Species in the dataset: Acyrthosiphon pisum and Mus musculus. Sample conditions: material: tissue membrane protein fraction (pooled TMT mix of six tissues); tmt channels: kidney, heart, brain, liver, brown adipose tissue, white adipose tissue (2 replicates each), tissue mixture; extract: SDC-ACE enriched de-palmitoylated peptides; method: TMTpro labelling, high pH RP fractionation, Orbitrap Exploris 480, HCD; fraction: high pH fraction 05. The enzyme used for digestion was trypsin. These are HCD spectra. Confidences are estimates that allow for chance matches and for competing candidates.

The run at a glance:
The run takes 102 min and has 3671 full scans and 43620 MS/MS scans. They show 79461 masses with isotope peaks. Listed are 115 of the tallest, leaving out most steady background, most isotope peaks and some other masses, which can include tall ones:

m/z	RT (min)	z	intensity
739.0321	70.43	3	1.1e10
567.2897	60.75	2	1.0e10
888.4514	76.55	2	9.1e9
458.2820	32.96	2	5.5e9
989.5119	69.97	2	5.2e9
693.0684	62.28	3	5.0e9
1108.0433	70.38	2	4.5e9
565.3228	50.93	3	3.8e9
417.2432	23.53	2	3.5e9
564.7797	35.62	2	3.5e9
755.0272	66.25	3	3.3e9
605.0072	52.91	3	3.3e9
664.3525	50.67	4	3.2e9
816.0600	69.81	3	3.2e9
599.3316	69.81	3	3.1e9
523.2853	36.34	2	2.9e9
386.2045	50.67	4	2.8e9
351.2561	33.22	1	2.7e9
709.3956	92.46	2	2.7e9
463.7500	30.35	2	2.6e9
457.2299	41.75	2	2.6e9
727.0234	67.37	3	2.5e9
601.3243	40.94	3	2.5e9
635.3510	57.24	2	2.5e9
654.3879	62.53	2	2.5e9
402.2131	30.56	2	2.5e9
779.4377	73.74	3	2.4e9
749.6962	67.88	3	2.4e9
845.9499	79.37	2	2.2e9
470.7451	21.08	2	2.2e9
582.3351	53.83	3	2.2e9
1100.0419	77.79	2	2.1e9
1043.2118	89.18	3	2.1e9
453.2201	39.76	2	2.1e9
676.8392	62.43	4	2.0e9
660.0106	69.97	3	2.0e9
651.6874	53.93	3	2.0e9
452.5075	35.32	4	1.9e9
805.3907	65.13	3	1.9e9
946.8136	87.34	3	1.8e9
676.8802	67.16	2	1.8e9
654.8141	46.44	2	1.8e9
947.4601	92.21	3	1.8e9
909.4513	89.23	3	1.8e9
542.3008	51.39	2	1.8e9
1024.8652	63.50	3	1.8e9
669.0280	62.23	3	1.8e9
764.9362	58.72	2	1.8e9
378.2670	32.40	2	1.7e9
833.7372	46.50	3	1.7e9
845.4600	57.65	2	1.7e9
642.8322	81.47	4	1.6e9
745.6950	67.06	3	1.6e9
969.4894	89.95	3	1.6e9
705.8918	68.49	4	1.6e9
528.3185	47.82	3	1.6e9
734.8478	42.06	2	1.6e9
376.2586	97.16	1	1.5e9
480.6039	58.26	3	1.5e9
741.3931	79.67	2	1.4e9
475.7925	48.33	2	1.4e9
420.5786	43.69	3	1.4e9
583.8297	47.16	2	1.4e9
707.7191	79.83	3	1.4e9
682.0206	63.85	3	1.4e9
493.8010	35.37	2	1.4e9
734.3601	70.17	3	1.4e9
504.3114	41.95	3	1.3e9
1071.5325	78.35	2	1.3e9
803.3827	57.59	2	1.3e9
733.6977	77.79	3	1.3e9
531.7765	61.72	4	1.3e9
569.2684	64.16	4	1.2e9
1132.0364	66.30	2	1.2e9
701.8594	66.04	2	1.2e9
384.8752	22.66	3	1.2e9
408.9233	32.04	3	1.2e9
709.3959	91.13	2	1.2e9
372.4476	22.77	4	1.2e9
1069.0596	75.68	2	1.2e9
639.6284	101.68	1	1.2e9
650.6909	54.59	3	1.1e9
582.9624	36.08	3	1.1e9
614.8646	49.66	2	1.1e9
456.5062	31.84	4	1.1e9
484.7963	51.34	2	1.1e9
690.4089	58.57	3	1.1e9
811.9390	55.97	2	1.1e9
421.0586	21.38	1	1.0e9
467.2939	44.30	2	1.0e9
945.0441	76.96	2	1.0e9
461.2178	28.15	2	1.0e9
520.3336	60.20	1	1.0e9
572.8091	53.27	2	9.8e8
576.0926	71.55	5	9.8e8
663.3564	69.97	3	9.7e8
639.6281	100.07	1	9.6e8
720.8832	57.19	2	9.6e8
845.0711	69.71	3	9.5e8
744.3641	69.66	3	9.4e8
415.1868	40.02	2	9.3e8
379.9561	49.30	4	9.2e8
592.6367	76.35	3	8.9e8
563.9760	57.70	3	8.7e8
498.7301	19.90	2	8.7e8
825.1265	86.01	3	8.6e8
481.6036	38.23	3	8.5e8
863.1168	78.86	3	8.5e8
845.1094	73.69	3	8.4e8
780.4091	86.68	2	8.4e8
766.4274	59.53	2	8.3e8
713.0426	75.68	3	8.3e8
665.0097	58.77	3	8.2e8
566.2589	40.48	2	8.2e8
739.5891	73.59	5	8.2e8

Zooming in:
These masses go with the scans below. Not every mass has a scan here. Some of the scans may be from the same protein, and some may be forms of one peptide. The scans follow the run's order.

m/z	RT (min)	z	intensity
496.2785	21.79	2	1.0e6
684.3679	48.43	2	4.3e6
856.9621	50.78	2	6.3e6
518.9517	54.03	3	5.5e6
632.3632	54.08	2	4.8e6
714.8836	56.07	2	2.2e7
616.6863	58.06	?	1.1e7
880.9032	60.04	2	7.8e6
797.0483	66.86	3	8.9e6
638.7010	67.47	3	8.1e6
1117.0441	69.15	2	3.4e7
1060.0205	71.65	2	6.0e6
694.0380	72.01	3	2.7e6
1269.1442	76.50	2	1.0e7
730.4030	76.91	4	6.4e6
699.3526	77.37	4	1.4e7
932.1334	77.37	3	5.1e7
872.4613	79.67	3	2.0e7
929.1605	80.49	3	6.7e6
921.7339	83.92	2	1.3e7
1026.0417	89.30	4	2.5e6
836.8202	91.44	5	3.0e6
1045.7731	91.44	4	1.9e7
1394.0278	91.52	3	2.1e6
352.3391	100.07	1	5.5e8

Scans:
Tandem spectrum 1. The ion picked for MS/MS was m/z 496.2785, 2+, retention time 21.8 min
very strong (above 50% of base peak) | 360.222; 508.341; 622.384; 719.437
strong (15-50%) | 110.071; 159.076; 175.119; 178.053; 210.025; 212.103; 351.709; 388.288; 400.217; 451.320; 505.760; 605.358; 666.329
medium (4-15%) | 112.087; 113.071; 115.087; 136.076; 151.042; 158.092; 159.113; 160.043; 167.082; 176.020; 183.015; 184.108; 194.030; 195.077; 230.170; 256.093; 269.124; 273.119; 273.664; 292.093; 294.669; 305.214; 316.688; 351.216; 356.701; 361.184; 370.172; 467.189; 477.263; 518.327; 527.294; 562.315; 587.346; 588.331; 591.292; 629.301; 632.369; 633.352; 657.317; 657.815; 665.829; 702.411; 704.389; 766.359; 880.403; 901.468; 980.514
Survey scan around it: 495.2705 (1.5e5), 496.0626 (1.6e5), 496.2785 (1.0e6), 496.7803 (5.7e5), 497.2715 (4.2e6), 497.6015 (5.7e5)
Best hit: TGNPNGK(tmtpro) [fairly confident]
Fragment annotation: 159.08 -> b2, 184.11 -> internal-NP-CO, 212.10 -> internal-NP, 256.09 -> b3-NH3, 269.12 -> internal-GNP, 273.12 -> b3, 305.21 -> intact tag, 351.71 -> y4-NH3(2+), 360.22 -> y4(2+), 370.17 -> b4, 451.32 -> y1, 467.19 -> b5-NH3, 508.34 -> y2, 605.36 -> y3-NH3, 622.38 -> y3, 702.41 -> y4-NH3, 719.44 -> y4

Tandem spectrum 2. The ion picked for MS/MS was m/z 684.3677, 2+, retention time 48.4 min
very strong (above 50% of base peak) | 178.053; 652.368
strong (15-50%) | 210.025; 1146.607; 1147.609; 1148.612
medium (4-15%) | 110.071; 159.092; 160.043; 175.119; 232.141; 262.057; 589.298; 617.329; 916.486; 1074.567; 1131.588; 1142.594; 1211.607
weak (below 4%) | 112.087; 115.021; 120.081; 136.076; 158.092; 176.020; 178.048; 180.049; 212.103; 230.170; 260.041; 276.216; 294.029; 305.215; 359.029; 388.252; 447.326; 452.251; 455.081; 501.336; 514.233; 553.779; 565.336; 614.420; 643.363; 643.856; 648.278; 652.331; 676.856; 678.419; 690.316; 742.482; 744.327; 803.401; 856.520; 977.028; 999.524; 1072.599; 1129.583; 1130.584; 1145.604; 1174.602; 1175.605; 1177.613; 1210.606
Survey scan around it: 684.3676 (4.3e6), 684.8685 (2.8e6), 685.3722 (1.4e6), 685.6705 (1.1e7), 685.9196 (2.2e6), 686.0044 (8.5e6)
Best hit: (tmtpro)-M(ox)LLQNSEGR [fairly confident]
Fragment annotation: 112.09 -> immonium R-NH3, 158.09 -> y1-NH3, 175.12 -> y1, 232.14 -> y2, 305.22 -> intact tag, 452.25 -> b1, 501.34 -> b2-CH4SO, 565.34 -> b2, 614.42 -> b3-CH4SO, 652.37 -> p-CH4SO(2+), 678.42 -> b3, 690.32 -> y6, 742.48 -> b4-CH4SO, 803.40 -> y7, 856.52 -> b5-CH4SO, 916.49 -> y8, 1072.60 -> b7-CH4SO, 1175.61 -> b8-H2O

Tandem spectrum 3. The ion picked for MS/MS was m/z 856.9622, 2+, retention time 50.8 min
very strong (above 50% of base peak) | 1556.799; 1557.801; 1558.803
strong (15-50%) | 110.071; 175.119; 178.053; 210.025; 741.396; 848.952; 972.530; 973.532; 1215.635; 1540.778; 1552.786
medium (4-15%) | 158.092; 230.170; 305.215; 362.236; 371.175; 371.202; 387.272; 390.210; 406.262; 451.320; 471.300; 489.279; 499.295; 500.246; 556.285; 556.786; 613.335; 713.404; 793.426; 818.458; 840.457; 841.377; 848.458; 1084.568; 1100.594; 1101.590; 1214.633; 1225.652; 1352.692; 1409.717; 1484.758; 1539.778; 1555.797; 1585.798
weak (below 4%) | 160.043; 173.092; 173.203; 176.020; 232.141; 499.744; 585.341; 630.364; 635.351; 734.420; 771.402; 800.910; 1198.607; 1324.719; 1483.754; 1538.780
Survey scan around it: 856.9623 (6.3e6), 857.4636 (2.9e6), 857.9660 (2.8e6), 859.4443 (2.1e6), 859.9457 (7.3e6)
Best hit: (tmtpro)-GHNQPC(cam)LLVGTGR [confident]
Fragment annotation: 110.07 -> immonium H, 158.09 -> y1-NH3, 175.12 -> y1, 232.14 -> y2, 305.22 -> intact tag, 362.24 -> b1, 371.18 -> internal-PC(cam)L, 390.21 -> y4, 471.30 -> a2, 489.28 -> y5, 499.30 -> b2, 499.74 -> b6(2+), 556.29 -> b7(2+), 585.34 -> a3, 613.34 -> b3, 713.40 -> a4, 741.40 -> b4, 848.46 -> p-NH3(2+), 972.53 -> y9, 1100.59 -> y10, 1214.63 -> y11

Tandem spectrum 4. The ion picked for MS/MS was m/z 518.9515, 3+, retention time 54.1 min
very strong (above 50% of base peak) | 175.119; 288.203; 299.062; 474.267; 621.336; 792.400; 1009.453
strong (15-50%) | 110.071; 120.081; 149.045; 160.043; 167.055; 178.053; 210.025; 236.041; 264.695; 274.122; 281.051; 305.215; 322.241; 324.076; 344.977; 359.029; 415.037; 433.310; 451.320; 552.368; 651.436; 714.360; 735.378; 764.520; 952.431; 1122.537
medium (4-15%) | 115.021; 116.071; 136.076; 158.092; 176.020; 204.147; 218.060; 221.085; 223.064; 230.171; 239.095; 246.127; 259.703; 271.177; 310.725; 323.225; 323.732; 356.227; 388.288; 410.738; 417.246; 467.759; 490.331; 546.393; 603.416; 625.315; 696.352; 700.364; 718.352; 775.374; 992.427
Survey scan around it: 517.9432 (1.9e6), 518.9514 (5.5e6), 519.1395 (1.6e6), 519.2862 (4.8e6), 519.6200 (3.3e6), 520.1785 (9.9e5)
Best hit: (tmtpro)-KIGC(cam)GNFGELR [confident]
Fragment annotation: 120.08 -> immonium F, 158.09 -> y1-NH3, 175.12 -> y1, 218.06 -> internal-GC(cam), 264.70 -> b2-H2O(2+), 271.18 -> y2-NH3, 288.20 -> y2, 305.22 -> intact tag, 410.74 -> b5(2+), 417.25 -> y3, 433.31 -> b1, 467.76 -> b6(2+), 474.27 -> y4, 546.39 -> b2, 603.42 -> b3, 621.34 -> y5, 625.32 -> b9-H2O(2+), 718.35 -> y6-NH3, 735.38 -> y6, 775.37 -> y7-NH3, 792.40 -> y7, 952.43 -> y8, 992.43 -> y9-NH3, 1009.45 -> y9, 1122.54 -> y10

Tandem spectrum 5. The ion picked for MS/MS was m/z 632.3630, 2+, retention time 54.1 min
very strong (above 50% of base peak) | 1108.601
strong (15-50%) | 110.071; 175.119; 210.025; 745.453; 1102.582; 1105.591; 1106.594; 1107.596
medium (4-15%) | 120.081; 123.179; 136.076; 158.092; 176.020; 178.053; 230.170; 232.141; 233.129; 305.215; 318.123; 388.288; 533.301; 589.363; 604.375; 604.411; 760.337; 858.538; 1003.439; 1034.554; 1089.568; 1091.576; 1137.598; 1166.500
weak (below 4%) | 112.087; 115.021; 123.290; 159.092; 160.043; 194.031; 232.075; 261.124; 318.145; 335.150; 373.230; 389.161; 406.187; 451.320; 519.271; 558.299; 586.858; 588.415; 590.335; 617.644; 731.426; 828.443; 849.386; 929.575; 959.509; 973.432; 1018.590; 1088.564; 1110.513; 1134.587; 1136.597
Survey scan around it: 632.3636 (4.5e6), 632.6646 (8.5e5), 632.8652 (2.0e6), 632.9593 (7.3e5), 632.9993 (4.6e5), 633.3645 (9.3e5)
Best hit: (tmtpro)-GGNVILAC(cam)R [fairly confident]
Fragment annotation: 112.09 -> immonium R-NH3, 158.09 -> y1-NH3, 175.12 -> y1, 305.22 -> intact tag, 318.12 -> y2-NH3, 335.15 -> y2, 389.16 -> y3-NH3, 406.19 -> y3, 519.27 -> y4, 533.30 -> b3, 731.43 -> y6, 745.45 -> b5, 828.44 -> y7-NH3, 858.54 -> b6, 929.58 -> b7

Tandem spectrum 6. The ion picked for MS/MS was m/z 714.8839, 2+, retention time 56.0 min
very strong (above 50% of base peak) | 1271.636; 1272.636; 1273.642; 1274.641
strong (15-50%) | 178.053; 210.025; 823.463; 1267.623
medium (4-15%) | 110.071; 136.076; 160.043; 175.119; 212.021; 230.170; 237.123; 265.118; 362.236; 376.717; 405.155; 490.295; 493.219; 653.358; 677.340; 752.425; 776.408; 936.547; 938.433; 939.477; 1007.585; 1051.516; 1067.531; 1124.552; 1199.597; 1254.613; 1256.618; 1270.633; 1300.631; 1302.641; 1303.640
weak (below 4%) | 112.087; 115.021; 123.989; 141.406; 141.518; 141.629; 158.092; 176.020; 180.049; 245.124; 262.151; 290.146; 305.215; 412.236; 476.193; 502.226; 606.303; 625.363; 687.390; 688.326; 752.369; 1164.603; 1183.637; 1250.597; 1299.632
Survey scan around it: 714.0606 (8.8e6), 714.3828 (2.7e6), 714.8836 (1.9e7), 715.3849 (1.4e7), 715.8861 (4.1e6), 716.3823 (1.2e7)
Best hit: (tmtpro)-GQYVALAC(cam)SR [confident]
Fragment annotation: 112.09 -> immonium R-NH3, 136.08 -> immonium Y, 158.09 -> y1-NH3, 175.12 -> y1, 245.12 -> y2-NH3, 262.15 -> y2, 305.22 -> intact tag, 362.24 -> b1, 405.16 -> y3-NH3, 476.19 -> y4-NH3, 490.30 -> b2, 493.22 -> y4, 606.30 -> y5, 625.36 -> a3, 653.36 -> b3, 677.34 -> y6, 752.43 -> b4, 776.41 -> y7, 823.46 -> b5, 936.55 -> b6, 939.48 -> y8, 1007.59 -> b7, 1067.53 -> y9

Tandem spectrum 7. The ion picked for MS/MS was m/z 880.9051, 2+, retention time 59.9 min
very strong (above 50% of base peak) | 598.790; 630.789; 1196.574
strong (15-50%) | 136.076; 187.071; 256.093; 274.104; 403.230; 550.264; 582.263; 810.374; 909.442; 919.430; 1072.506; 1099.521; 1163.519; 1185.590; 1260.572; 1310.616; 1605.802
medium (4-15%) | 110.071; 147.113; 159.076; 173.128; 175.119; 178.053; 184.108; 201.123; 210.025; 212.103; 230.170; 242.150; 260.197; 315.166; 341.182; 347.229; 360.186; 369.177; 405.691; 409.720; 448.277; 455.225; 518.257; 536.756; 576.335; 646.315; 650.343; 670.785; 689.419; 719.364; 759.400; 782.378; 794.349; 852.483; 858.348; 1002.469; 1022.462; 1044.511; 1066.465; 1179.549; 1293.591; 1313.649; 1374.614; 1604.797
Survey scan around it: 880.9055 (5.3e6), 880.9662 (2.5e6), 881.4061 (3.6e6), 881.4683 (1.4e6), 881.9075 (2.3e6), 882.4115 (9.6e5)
Best hit: DASINPPM(ox)C(cam)LQDVER [confident]
Fragment annotation: 159.08 -> a2, 175.12 -> y1, 187.07 -> b2, 256.09 -> b3-H2O, 274.10 -> b3, 315.17 -> internal-SIN, 369.18 -> b4-H2O, 403.23 -> y3, 518.26 -> y4, 550.26 -> y9-CH4SO(2+), 582.26 -> y9(2+), 598.79 -> y10-CH4SO(2+), 630.79 -> y10(2+), 646.32 -> y5, 759.40 -> y6, 919.43 -> y7, 1002.47 -> y8-CH4SO, 1066.47 -> y8, 1099.52 -> y9-CH4SO, 1163.52 -> y9, 1179.55 -> b11-CH4SO, 1196.57 -> y10-CH4SO, 1260.57 -> y10, 1310.62 -> y11-CH4SO, 1374.61 -> y11

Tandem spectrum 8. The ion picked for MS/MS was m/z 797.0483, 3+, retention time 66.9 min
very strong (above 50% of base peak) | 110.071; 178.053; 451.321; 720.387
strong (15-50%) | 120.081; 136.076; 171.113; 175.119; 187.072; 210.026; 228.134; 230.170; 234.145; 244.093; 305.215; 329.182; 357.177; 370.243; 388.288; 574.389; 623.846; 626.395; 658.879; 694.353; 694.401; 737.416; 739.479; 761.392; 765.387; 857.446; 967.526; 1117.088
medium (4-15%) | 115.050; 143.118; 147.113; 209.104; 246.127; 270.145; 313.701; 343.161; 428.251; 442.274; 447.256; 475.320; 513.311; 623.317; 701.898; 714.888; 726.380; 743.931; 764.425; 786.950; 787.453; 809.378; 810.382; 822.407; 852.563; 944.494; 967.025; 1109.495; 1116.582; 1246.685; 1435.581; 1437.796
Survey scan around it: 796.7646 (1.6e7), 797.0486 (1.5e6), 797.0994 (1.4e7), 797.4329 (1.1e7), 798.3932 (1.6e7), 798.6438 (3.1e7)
Best hit: (tmtpro)-QSEGSNSDM(ox)YLHPVAMFR [tentative]
Fragment annotation: 110.07 -> immonium H, 120.08 -> immonium F, 136.08 -> immonium Y, 175.12 -> y1, 305.22 -> intact tag, 720.39 -> y6, 857.45 -> y7, 1109.50 -> b8, 1116.58 -> y9-NH3

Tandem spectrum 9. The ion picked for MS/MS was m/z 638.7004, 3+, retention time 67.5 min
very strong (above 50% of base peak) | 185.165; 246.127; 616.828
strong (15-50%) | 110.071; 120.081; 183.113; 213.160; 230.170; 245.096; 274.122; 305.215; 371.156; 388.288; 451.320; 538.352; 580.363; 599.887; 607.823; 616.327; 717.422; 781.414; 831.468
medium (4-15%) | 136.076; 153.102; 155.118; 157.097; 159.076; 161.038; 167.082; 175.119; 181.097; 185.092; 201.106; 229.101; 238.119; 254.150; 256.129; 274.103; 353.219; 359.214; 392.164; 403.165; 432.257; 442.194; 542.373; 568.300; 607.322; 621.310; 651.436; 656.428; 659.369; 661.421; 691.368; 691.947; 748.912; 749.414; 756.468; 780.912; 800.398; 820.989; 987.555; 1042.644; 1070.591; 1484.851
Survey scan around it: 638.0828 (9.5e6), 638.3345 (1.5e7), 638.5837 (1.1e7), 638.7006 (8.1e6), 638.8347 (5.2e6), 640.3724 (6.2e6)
Best hit: C(cam)IEEAIDK(tmtpro)LSK(tmtpro) [confident]
Fragment annotation: 246.13 -> a2, 274.12 -> b2, 305.22 -> intact tag, 403.17 -> b3, 451.32 -> y1, 538.35 -> y2, 542.37 -> y4(2+), 599.89 -> y5(2+), 651.44 -> y3, 656.43 -> y6(2+), 661.42 -> internal-IDK(tmtpro), 691.95 -> y7(2+), 756.47 -> y8(2+), 820.99 -> y9(2+)

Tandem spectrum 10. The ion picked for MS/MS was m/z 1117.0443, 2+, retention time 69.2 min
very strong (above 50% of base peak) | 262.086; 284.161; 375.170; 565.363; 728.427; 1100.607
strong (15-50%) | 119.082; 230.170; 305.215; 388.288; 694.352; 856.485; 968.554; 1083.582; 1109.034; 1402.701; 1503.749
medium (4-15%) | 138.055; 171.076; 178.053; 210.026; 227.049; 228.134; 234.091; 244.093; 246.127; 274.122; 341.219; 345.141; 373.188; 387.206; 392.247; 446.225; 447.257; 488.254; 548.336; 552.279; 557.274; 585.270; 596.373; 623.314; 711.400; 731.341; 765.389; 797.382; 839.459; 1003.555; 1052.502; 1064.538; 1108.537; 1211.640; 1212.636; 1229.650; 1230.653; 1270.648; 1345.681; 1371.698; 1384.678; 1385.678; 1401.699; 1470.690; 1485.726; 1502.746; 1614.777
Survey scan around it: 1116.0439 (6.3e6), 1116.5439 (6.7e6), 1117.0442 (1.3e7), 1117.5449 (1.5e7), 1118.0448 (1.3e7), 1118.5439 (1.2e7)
Best hit: TC(cam)LLNETGDEPFQYK(tmtpro)N [confident]
Fragment annotation: 228.13 -> internal-LN, 234.09 -> a2, 244.09 -> internal-NE, 246.13 -> internal-C(cam)L-CO, 262.09 -> b2, 274.12 -> internal-C(cam)L, 305.22 -> intact tag, 341.22 -> internal-LLN, 345.14 -> internal-NET, 373.19 -> internal-PFQ, 375.17 -> b3, 387.21 -> internal-C(cam)LL, 488.25 -> b4, 548.34 -> y2-NH3, 565.36 -> y2, 585.27 -> b5-NH3, 596.37 -> internal-YK(tmtpro), 711.40 -> y3-NH3, 728.43 -> y3, 731.34 -> b6, 839.46 -> y4-NH3, 856.49 -> y4, 968.55 -> internal-PFQYK(tmtpro), 1003.56 -> y5, 1083.58 -> y6-NH3, 1100.61 -> y6, 1108.54 -> p-NH3(2+), 1109.03 -> p-NH3(2+) 13C, 1211.64 -> y7-H2O, 1229.65 -> y7, 1230.65 -> y7 13C, 1384.68 -> y9-NH3, 1385.68 -> y9-NH3 13C, 1401.70 -> y9, 1402.70 -> y9 13C, 1485.73 -> y10-NH3, 1502.75 -> y10, 1503.75 -> y10 13C

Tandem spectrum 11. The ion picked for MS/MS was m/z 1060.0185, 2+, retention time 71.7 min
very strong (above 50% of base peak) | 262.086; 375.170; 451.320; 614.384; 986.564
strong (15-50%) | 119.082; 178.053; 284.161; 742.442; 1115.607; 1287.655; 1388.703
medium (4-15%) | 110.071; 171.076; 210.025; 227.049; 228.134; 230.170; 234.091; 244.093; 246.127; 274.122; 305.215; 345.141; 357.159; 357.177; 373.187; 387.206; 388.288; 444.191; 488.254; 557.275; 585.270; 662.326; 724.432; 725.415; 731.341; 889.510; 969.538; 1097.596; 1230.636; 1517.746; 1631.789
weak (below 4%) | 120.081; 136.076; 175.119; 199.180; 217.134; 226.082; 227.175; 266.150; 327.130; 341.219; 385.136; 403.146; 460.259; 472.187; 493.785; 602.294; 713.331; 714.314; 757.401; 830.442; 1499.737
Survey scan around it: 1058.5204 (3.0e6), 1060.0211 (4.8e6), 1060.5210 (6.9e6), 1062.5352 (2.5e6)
Compared with scan 10, the neutral mass is about 114.05 Da lighter. Shared peaks include that scan's b2, b3, b4 and b6. Moved by the same mass: that scan's y2 to 451.32 (y1 here), y3 to 614.38 (y2 here), y4 to 742.44 (y3 here), y5 to 889.51 (y4 here), y6 to 986.56 (y5 here).
Best hit: TC(cam)LLNETGDEPFQYK(tmtpro) [confident]
Fragment annotation: 120.08 -> immonium F, 136.08 -> immonium Y, 199.18 -> internal-LL-CO, 226.08 -> internal-NE-H2O, 227.18 -> internal-LL, 228.13 -> internal-LN, 234.09 -> a2, 244.09 -> internal-NE, 246.13 -> internal-C(cam)L-CO, 262.09 -> b2, 274.12 -> internal-C(cam)L, 305.22 -> intact tag, 327.13 -> internal-NET-H2O, 341.22 -> internal-LLN, 345.14 -> internal-NET, 357.16 -> b3-H2O, 357.18 -> internal-LNE, 373.19 -> internal-PFQ, 375.17 -> b3, 387.21 -> internal-C(cam)LL, 403.15 -> internal-ETGD, 451.32 -> y1, 460.26 -> a4, 488.25 -> b4, 585.27 -> b5-NH3, 602.29 -> b5, 614.38 -> y2, 713.33 -> b6-H2O, 714.31 -> b6-NH3, 724.43 -> y3-H2O, 725.42 -> y3-NH3, 731.34 -> b6, 742.44 -> y3, 889.51 -> y4, 969.54 -> y5-NH3, 986.56 -> y5, 1097.60 -> y6-H2O, 1115.61 -> y6, 1230.64 -> y7, 1287.66 -> y8, 1388.70 -> y9, 1499.74 -> y10-H2O, 1517.75 -> y10, 1631.79 -> y11

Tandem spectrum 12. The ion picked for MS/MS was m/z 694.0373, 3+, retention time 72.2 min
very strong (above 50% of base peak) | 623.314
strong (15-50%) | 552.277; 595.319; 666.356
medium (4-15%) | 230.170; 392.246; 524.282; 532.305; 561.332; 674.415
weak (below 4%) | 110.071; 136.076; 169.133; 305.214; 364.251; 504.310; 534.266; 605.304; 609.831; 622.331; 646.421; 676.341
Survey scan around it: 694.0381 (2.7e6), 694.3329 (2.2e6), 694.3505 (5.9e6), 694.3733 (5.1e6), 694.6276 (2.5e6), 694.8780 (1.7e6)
Best hit: (tmtpro)-AQGLPVTC(cam)EVAPHHLF [tentative]
Fragment annotation: 110.07 -> immonium H, 305.21 -> intact tag, 504.31 -> b2, 561.33 -> b3, 646.42 -> a4, 674.42 -> b4

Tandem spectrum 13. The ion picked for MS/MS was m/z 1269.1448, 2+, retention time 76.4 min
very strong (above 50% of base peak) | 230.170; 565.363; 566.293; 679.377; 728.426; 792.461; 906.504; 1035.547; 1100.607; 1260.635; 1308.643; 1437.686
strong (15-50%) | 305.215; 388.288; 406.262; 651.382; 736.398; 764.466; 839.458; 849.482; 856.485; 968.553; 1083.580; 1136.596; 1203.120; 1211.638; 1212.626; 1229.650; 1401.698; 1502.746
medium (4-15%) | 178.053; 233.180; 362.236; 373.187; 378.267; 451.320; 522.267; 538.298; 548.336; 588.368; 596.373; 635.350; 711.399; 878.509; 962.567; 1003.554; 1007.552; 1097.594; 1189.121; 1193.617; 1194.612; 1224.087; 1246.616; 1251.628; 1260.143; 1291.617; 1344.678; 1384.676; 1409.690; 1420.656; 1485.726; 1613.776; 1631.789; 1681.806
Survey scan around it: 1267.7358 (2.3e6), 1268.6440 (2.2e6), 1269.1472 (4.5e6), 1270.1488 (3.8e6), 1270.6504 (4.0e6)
Compared with scan 10, the neutral mass is about 304.20 Da heavier. Recurring here: that scan's y2, y3, y4, y5, y6, y7, y9 and y10. Moved by the same mass: that scan's b2 to 566.29, b3 to 679.38, b4 to 792.46, b6 to 1035.55.
Best hit: (tmtpro)-TC(cam)LLNETGDEPFQYK(tmtpro)N [confident]
Fragment annotation: 305.22 -> intact tag, 373.19 -> internal-PFQ, 378.27 -> a1, 406.26 -> b1, 538.30 -> a2, 548.34 -> y2-NH3, 565.36 -> y2, 566.29 -> b2, 596.37 -> internal-YK(tmtpro), 651.38 -> a3, 679.38 -> b3, 711.40 -> y3-NH3, 728.43 -> y3, 764.47 -> a4, 792.46 -> b4, 839.46 -> y4-NH3, 856.49 -> y4, 878.51 -> a5, 906.50 -> b5, 968.55 -> internal-PFQYK(tmtpro), 1003.55 -> y5, 1007.55 -> a6, 1035.55 -> b6, 1083.58 -> y6-NH3, 1100.61 -> y6, 1136.60 -> b7, 1193.62 -> b8, 1194.61 -> b15-NH3(2+), 1203.12 -> b15(2+), 1211.64 -> y7-H2O, 1212.63 -> y7-NH3, 1229.65 -> y7, 1260.14 -> p-H2O(2+), 1260.64 -> p-NH3(2+), 1291.62 -> b9-NH3, 1308.64 -> b9, 1344.68 -> y8, 1384.68 -> y9-NH3, 1401.70 -> y9, 1409.69 -> a10, 1420.66 -> b10-NH3, 1437.69 -> b10, 1485.73 -> y10-NH3, 1502.75 -> y10, 1613.78 -> y11-H2O, 1631.79 -> y11, 1681.81 -> b12

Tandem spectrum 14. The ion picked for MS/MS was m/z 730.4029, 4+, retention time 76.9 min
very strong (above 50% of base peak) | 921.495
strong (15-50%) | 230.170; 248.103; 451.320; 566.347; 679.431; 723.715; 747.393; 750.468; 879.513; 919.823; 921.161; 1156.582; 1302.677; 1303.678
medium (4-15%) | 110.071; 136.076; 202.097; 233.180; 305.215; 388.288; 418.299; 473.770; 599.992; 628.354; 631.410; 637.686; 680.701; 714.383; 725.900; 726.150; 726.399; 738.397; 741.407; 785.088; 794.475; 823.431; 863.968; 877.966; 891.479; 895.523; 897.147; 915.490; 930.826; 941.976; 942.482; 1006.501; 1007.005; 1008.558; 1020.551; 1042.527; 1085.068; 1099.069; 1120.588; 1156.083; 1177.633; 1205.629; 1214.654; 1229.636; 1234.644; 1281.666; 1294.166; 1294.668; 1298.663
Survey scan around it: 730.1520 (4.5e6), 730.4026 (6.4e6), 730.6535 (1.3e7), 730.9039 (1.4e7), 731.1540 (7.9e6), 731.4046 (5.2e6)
Best hit: (tmtpro)-AMREENGLK(tmtpro)C(cam)IEEAIDK(tmtpro) [confident]
Fragment annotation: 305.22 -> intact tag, 451.32 -> y1, 566.35 -> y2, 599.99 -> b10(3+), 637.69 -> b11(3+), 679.43 -> y3, 680.70 -> b12(3+), 723.72 -> b13(3+), 725.90 -> p-H2O(4+), 726.15 -> p-NH3(4+), 726.40 -> p-NH3(4+) 13C, 747.39 -> b14(3+), 750.47 -> y4, 785.09 -> b15(3+), 823.43 -> b16(3+), 879.51 -> y5, 1008.56 -> y6, 1020.55 -> b12(2+), 1085.07 -> b13(2+), 1120.59 -> b14(2+), 1177.63 -> a8, 1205.63 -> b8, 1234.64 -> b16(2+), 1281.67 -> y8

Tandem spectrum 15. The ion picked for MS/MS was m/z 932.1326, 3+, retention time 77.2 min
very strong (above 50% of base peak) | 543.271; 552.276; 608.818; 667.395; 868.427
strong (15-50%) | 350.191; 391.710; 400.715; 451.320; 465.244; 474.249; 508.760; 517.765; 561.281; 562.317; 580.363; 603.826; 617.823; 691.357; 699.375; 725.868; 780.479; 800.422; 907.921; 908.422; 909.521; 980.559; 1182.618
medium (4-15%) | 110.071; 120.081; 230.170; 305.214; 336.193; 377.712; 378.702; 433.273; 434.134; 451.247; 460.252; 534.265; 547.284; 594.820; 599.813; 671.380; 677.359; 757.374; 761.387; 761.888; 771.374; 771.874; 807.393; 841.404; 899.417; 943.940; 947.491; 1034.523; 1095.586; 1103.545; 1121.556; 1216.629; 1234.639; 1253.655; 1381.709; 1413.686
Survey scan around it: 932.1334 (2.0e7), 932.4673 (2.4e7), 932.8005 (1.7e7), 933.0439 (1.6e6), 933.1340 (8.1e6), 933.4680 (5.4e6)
Best hit: (tmtpro)-QEHTFSSLFC(cam)ASDAEISEK(tmtpro) [confident]
Fragment annotation: 110.07 -> immonium H, 120.08 -> immonium F, 305.21 -> intact tag, 350.19 -> b3(2+), 391.71 -> b4-H2O(2+), 400.72 -> b4(2+), 433.27 -> b1, 434.13 -> internal-C(cam)ASD, 451.32 -> y1, 465.24 -> b5-H2O(2+), 474.25 -> b5(2+), 508.76 -> b6-H2O(2+), 517.77 -> b6(2+), 552.28 -> b7-H2O(2+), 561.28 -> b7(2+), 562.32 -> b2, 580.36 -> y2, 608.82 -> b8-H2O(2+), 617.82 -> b8(2+), 667.40 -> y3, 671.38 -> a3, 691.36 -> b9(2+), 699.38 -> b3, 771.37 -> b10(2+), 771.87 -> y11-H2O(2+), 780.48 -> y4, 800.42 -> b4, 841.40 -> b12-H2O(2+), 907.92 -> b13(2+), 908.42 -> b13(2+) 13C, 909.52 -> y5, 947.49 -> b5, 980.56 -> y6, 1034.52 -> b6, 1095.59 -> y7, 1103.55 -> b7-H2O, 1121.56 -> b7, 1182.62 -> y8, 1216.63 -> b8-H2O, 1234.64 -> b8, 1253.66 -> y9, 1381.71 -> b9, 1413.69 -> y10

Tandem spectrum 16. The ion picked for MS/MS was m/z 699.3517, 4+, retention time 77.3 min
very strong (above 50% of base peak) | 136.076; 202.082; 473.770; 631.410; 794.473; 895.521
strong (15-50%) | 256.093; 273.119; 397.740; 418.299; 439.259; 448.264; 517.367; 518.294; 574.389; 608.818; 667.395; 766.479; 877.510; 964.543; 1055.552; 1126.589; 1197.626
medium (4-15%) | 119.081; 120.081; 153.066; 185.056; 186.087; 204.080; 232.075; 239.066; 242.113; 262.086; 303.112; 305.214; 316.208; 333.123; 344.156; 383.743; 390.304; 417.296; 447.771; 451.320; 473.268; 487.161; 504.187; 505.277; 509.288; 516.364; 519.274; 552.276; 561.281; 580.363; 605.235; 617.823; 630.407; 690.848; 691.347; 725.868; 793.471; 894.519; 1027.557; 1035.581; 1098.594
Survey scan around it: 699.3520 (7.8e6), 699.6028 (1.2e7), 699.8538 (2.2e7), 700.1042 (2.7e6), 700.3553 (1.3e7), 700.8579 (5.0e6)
The same neutral mass as scan 15, at another charge and at about the same time. Recurring here: scan 15's b7(2+), b8(2+), y1, y2 and y3.
Best hit: (tmtpro)-QEHTFSSLFC(cam)ASDAEISEK(tmtpro) [fairly confident]
Fragment annotation: 120.08 -> immonium F, 305.21 -> intact tag, 451.32 -> y1, 552.28 -> b7-H2O(2+), 561.28 -> b7(2+), 580.36 -> y2, 608.82 -> b8-H2O(2+), 617.82 -> b8(2+), 667.40 -> y3

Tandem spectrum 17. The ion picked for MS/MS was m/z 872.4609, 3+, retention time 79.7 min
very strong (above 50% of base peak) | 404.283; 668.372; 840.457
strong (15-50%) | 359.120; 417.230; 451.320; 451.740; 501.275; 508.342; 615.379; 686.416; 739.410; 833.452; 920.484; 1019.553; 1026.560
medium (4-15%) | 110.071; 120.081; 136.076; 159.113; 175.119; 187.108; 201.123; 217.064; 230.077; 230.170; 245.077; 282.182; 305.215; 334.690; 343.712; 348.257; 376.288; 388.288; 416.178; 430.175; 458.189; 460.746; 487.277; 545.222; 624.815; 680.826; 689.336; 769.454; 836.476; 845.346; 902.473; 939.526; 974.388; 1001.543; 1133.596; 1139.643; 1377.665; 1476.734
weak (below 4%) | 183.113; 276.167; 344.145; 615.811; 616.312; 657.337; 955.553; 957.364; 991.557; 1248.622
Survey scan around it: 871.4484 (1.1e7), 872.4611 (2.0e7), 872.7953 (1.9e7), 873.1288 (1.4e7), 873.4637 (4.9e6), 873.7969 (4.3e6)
Best hit: (tmtpro)-VPNAM(ox)SVNDEVLSVTAC(cam)GK(tmtpro) [confident]
Fragment annotation: 159.11 -> internal-SV-CO, 183.11 -> internal-LS-H2O, 187.11 -> internal-SV, 201.12 -> internal-LS, 230.08 -> internal-ND, 245.08 -> internal-DE, 305.22 -> intact tag, 334.69 -> y3(2+), 344.15 -> internal-DEV, 359.12 -> internal-NDE, 376.29 -> a1, 404.28 -> b1, 416.18 -> internal-SVND, 430.18 -> internal-PNAM(ox), 451.32 -> y1, 458.19 -> internal-VNDE, 508.34 -> y2, 615.38 -> b3, 668.37 -> y3, 686.42 -> b4, 739.41 -> y4, 769.45 -> b5-CH4SO, 833.45 -> b5, 840.46 -> y5, 902.47 -> b6-H2O, 920.48 -> b6, 939.53 -> y6, 955.55 -> b7-CH4SO, 991.56 -> a7, 1001.54 -> b7-H2O, 1019.55 -> b7, 1026.56 -> y7, 1133.60 -> b8, 1139.64 -> y8, 1248.62 -> b9, 1377.67 -> b10, 1476.73 -> b11

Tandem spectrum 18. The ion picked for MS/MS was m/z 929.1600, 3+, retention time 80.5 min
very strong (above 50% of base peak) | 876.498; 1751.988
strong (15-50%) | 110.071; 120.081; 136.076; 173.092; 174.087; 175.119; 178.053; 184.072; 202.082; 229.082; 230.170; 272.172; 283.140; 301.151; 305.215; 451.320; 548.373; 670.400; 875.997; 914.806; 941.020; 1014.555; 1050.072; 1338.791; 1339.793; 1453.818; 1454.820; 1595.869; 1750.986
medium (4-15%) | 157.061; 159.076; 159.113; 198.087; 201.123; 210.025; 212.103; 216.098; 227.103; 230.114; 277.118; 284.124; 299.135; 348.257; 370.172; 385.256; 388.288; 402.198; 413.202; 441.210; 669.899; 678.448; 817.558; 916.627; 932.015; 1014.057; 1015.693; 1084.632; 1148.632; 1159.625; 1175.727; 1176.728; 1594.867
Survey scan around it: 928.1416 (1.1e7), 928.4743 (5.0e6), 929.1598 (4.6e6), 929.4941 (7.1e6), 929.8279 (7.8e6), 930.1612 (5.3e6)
Best hit: NSVTGGTAAFEPSLDYC(cam)VVK(tmtpro)IPR [confident]
Fragment annotation: 120.08 -> immonium F, 136.08 -> immonium Y, 174.09 -> a2, 175.12 -> y1, 184.07 -> b2-H2O, 198.09 -> internal-TGG-H2O, 202.08 -> b2, 212.10 -> internal-GTA-H2O, 216.10 -> internal-TGG, 230.11 -> internal-GTA, 272.17 -> y2, 283.14 -> b3-H2O, 284.12 -> b3-NH3, 301.15 -> b3, 305.22 -> intact tag, 385.26 -> y3, 402.20 -> b4, 413.20 -> internal-PSLD, 441.21 -> b5-H2O, 669.90 -> y8(2+), 670.40 -> y8(2+) 13C, 817.56 -> y4, 876.00 -> y12(2+), 916.63 -> y5, 1014.06 -> y14(2+), 1014.56 -> y14(2+) 13C, 1015.69 -> y6, 1175.73 -> y7, 1176.73 -> y7 13C, 1338.79 -> y8, 1339.79 -> y8 13C, 1453.82 -> y9, 1454.82 -> y9 13C, 1750.99 -> y12

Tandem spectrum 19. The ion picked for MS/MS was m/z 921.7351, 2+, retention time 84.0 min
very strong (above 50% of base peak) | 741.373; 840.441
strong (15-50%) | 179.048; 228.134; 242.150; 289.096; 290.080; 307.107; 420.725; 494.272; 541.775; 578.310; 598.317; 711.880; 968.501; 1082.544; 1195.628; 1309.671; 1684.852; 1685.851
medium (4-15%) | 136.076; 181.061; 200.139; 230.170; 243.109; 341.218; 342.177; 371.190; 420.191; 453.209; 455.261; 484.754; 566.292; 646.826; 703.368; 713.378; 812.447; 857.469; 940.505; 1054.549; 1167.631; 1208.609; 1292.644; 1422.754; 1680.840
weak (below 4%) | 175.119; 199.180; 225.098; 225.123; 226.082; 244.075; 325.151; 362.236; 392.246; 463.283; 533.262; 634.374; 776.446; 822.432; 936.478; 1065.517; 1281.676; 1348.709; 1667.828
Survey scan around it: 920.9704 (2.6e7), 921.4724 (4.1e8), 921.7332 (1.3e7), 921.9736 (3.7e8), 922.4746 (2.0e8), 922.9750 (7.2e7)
Best hit: unknown

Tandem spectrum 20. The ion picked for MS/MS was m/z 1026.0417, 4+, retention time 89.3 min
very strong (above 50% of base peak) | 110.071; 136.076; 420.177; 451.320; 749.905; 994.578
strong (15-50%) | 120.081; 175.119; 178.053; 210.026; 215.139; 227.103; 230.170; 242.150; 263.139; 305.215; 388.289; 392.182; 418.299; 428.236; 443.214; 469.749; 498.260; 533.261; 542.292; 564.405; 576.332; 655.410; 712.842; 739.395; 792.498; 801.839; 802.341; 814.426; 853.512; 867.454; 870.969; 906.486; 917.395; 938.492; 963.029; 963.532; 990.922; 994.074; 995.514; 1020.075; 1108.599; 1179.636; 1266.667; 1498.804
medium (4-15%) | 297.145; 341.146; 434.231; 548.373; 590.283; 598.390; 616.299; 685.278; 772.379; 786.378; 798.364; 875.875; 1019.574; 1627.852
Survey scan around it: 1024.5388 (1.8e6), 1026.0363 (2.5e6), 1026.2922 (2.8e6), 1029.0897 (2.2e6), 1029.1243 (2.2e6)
Best hit: (tmtpro)-EAAYQAGLASPENSEQLIIALEPEAASIYC(cam)RK(tmtpro) [fairly confident]
Fragment annotation: 136.08 -> immonium Y, 242.15 -> internal-AGL, 305.22 -> intact tag, 341.15 -> internal-PEN, 451.32 -> y1, 576.33 -> b3, 685.28 -> internal-PENSEQ, 739.40 -> b4, 749.91 -> y10(2+), 814.43 -> y11(2+), 867.45 -> b5, 870.97 -> y12(2+), 906.49 -> y13(2+), 938.49 -> b6, 963.03 -> y14(2+), 963.53 -> y14(2+) 13C, 995.51 -> b7, 1019.57 -> y15(2+), 1020.08 -> y15(2+) 13C, 1108.60 -> b8, 1179.64 -> b9, 1266.67 -> b10, 1498.80 -> y10, 1627.85 -> y11

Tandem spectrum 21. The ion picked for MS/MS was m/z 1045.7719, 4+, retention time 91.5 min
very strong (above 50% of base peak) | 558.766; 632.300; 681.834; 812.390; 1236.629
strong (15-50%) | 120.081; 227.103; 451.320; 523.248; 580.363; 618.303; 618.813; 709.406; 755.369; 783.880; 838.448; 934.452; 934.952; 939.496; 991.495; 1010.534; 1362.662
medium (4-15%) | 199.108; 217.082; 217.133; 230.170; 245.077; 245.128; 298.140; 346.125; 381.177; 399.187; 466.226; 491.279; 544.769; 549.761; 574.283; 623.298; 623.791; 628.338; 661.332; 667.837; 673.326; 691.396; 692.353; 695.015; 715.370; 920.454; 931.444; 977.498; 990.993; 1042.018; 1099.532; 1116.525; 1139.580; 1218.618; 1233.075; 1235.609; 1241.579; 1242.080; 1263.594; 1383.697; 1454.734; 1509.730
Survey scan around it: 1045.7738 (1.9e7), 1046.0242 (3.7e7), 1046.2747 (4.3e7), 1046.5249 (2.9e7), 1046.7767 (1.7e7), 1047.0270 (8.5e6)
Best hit: (tmtpro)-ADHSSENAFVFGGPFLTDESSLLAFPEATEEEK(tmtpro) [confident]
Fragment annotation: 120.08 -> immonium F, 199.11 -> internal-PE-CO, 217.08 -> internal-SE, 217.13 -> internal-PF-CO, 227.10 -> internal-PE, 245.08 -> internal-DE, 245.13 -> internal-PF, 298.14 -> internal-PEA, 346.13 -> internal-TDE, 399.19 -> internal-PEAT, 451.32 -> y1, 466.23 -> b6(2+), 491.28 -> b2, 523.25 -> b7(2+), 549.76 -> b8-H2O(2+), 558.77 -> b8(2+), 580.36 -> y2, 618.81 -> y8(2+), 623.30 -> b9-H2O(2+), 623.79 -> b9-NH3(2+), 628.34 -> b3, 632.30 -> b9(2+), 673.33 -> b10-NH3(2+), 681.83 -> b10(2+), 691.40 -> y3-H2O, 692.35 -> y9(2+), 709.41 -> y3, 715.37 -> b4, 755.37 -> b11(2+), 783.88 -> b12(2+), 812.39 -> b13(2+), 838.45 -> y4, 931.44 -> b6, 934.45 -> b15(2+), 934.95 -> b15(2+) 13C, 939.50 -> y5, 990.99 -> b16(2+), 991.50 -> b16(2+) 13C, 1010.53 -> y6, 1116.53 -> b8, 1139.58 -> y7, 1218.62 -> y8-H2O, 1236.63 -> y8, 1241.58 -> b21-H2O(2+), 1242.08 -> b21-NH3(2+), 1263.59 -> b9, 1362.66 -> b10, 1383.70 -> y9, 1454.73 -> y10, 1509.73 -> b11

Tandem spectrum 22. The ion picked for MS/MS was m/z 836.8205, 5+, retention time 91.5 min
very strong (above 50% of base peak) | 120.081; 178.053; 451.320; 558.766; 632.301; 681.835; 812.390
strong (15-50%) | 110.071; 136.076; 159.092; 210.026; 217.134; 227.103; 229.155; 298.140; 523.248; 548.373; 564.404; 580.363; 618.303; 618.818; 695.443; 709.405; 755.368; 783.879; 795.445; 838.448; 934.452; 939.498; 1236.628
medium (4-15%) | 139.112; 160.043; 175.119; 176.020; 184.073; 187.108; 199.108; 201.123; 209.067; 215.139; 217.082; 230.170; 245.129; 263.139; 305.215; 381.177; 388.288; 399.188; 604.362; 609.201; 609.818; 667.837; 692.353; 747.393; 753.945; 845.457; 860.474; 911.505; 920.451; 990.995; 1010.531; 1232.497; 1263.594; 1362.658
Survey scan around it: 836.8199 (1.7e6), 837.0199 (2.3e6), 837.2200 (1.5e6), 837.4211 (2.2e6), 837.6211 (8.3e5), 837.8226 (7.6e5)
Same neutral mass as scan 21, at another charge and at about the same time. Recurring here: that scan's y2, y3, y4, y5, y6, y8, y8(2+) and y9(2+).
Best hit: (tmtpro)-ADHSSENAFVFGGPFLTDESSLLAFPEATEEEK(tmtpro) [leaning]; else (tmtpro)-ADHASENSFVFGGPFLTDESSLLAFPEATEEEK(tmtpro) [doubtful]
The fragments do not clearly separate these candidates.
Fragment annotation for the leading candidate: 110.07 -> immonium H, 120.08 -> immonium F, 199.11 -> internal-PE-CO, 201.12 -> internal-SL, 215.14 -> internal-LT, 217.08 -> internal-SE, 217.13 -> internal-PF-CO, 227.10 -> internal-PE, 245.13 -> internal-PF, 298.14 -> internal-PEA, 305.22 -> intact tag, 399.19 -> internal-PEAT, 451.32 -> y1, 523.25 -> b7(2+), 558.77 -> b8(2+), 580.36 -> y2, 609.82 -> y8-H2O(2+), 618.82 -> y8(2+), 632.30 -> b9(2+), 681.84 -> b10(2+), 692.35 -> y9(2+), 709.41 -> y3, 755.37 -> b11(2+), 783.88 -> b12(2+), 812.39 -> b13(2+), 838.45 -> y4, 934.45 -> b15(2+), 939.50 -> y5, 991.00 -> b16(2+), 1010.53 -> y6, 1236.63 -> y8, 1263.59 -> b9, 1362.66 -> b10

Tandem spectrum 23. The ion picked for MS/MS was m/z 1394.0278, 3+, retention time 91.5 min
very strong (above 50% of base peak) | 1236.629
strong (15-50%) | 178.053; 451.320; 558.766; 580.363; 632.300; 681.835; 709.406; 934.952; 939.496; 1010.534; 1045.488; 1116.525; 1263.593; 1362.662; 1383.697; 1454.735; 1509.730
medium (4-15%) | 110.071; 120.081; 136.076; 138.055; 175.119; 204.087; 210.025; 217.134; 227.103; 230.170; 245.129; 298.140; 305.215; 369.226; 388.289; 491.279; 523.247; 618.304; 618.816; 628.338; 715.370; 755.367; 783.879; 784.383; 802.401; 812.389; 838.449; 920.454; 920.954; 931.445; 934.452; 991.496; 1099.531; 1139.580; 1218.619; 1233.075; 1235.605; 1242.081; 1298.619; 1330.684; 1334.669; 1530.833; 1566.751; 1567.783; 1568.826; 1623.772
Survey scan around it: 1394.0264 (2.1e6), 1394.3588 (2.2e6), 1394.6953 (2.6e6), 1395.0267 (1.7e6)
Same neutral mass as scan 21, at another charge and at about the same time. The peaks in common include scan 21's y4, y5, y6, y7, y8, y8(2+), y9 and y10.
Best hit: (tmtpro)-ADHSSENAFVFGGPFLTDESSLLAFPEATEEEK(tmtpro) [confident]
Fragment annotation: 110.07 -> immonium H, 120.08 -> immonium F, 217.13 -> internal-PF-CO, 227.10 -> internal-PE, 245.13 -> internal-PF, 298.14 -> internal-PEA, 305.22 -> intact tag, 451.32 -> y1, 491.28 -> b2, 523.25 -> b7(2+), 558.77 -> b8(2+), 580.36 -> y2, 618.82 -> y8(2+), 628.34 -> b3, 632.30 -> b9(2+), 681.84 -> b10(2+), 709.41 -> y3, 715.37 -> b4, 755.37 -> b11(2+), 783.88 -> b12(2+), 784.38 -> b12(2+) 13C, 802.40 -> b5, 812.39 -> b13(2+), 838.45 -> y4, 931.45 -> b6, 934.45 -> b15(2+), 934.95 -> b15(2+) 13C, 939.50 -> y5, 1010.53 -> y6, 1045.49 -> b7, 1116.53 -> b8, 1139.58 -> y7, 1218.62 -> y8-H2O, 1235.61 -> a9, 1236.63 -> y8, 1242.08 -> b21-NH3(2+), 1263.59 -> b9, 1298.62 -> b22-NH3(2+), 1334.67 -> a10, 1362.66 -> b10, 1383.70 -> y9, 1454.74 -> y10, 1509.73 -> b11, 1566.75 -> b12, 1623.77 -> b13

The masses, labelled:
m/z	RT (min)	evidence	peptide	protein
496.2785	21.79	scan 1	TGNPNGK(tmtpro)	Ces3a (or a close relative)
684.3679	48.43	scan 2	(tmtpro)-M(ox)LLQNSEGR	Snrnp200
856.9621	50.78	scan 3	(tmtpro)-GHNQPC(cam)LLVGTGR	Cad
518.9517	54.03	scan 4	(tmtpro)-KIGC(cam)GNFGELR	Csnk1g1 (or a close relative)
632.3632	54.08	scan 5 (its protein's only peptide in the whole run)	(tmtpro)-GGNVILAC(cam)R	Rdh13 (rests on one peptide)
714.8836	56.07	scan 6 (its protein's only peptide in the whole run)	(tmtpro)-GQYVALAC(cam)SR	Nop9 (rests on one peptide)
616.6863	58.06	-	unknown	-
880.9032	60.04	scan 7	DASINPPM(ox)C(cam)LQDVER	Ces3a
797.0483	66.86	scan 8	(tmtpro)-QSEGSNSDM(ox)YLHPVAMFR (only a guess)	Glul, if the peptide is right
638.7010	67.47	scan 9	C(cam)IEEAIDK(tmtpro)LSK(tmtpro)	Glul
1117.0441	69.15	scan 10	TC(cam)LLNETGDEPFQYK(tmtpro)N	Glul
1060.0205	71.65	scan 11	TC(cam)LLNETGDEPFQYK(tmtpro)	Glul
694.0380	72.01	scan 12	(tmtpro)-AQGLPVTC(cam)EVAPHHLF (uncertain)	Cad, if the peptide is right
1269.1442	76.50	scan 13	(tmtpro)-TC(cam)LLNETGDEPFQYK(tmtpro)N	Glul
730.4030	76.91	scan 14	(tmtpro)-AMREENGLK(tmtpro)C(cam)IEEAIDK(tmtpro)	Glul
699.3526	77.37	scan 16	(tmtpro)-QEHTFSSLFC(cam)ASDAEISEK(tmtpro)	Mug1
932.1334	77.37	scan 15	(tmtpro)-QEHTFSSLFC(cam)ASDAEISEK(tmtpro)	Mug1
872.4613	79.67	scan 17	(tmtpro)-VPNAM(ox)SVNDEVLSVTAC(cam)GK(tmtpro)	Mug1
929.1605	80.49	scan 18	NSVTGGTAAFEPSLDYC(cam)VVK(tmtpro)IPR	Cad
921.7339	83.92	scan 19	unknown	-
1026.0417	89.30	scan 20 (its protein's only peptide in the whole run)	(tmtpro)-EAAYQAGLASPENSEQLIIALEPEAASIYC(cam)RK(tmtpro)	Hspa12a (rests on one peptide)
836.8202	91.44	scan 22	(tmtpro)-ADHSSENAFVFGGPFLTDESSLLAFPEATEEEK(tmtpro) (uncertain)	Ces3a, if the peptide is right
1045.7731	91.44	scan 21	(tmtpro)-ADHSSENAFVFGGPFLTDESSLLAFPEATEEEK(tmtpro)	Ces3a
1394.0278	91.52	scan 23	(tmtpro)-ADHSSENAFVFGGPFLTDESSLLAFPEATEEEK(tmtpro)	Ces3a
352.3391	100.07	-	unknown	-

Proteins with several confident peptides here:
- Scans 1, 7, 21 and 23: 3 peptides of Carboxylesterase 3A (Ces3a, Q63880). These scans cover residues 92-106, 458-490 and 506-512 of its 571 residues. 1 of the peptides could also come from a close relative. Scan 22 may belong here too.
- Scans 3 and 18: 2 peptides of Multifunctional protein CAD (Cad, B2RQC6). These scans cover residues 275-287 and 720-742 of its 2225 residues. Scan 12 may belong here too.
- Scans 9, 10, 11, 13 and 14: 4 peptides of Glutamine synthetase (Glul, P15105). These scans cover residues 260-279 and 358-373 of its 373 residues. Scan 8 may belong here too.
- Scans 15, 16 and 17: 2 peptides of Murinoglobulin-1 (Mug1, P28665). These scans cover residues 235-253 and 914-932 of its 1476 residues.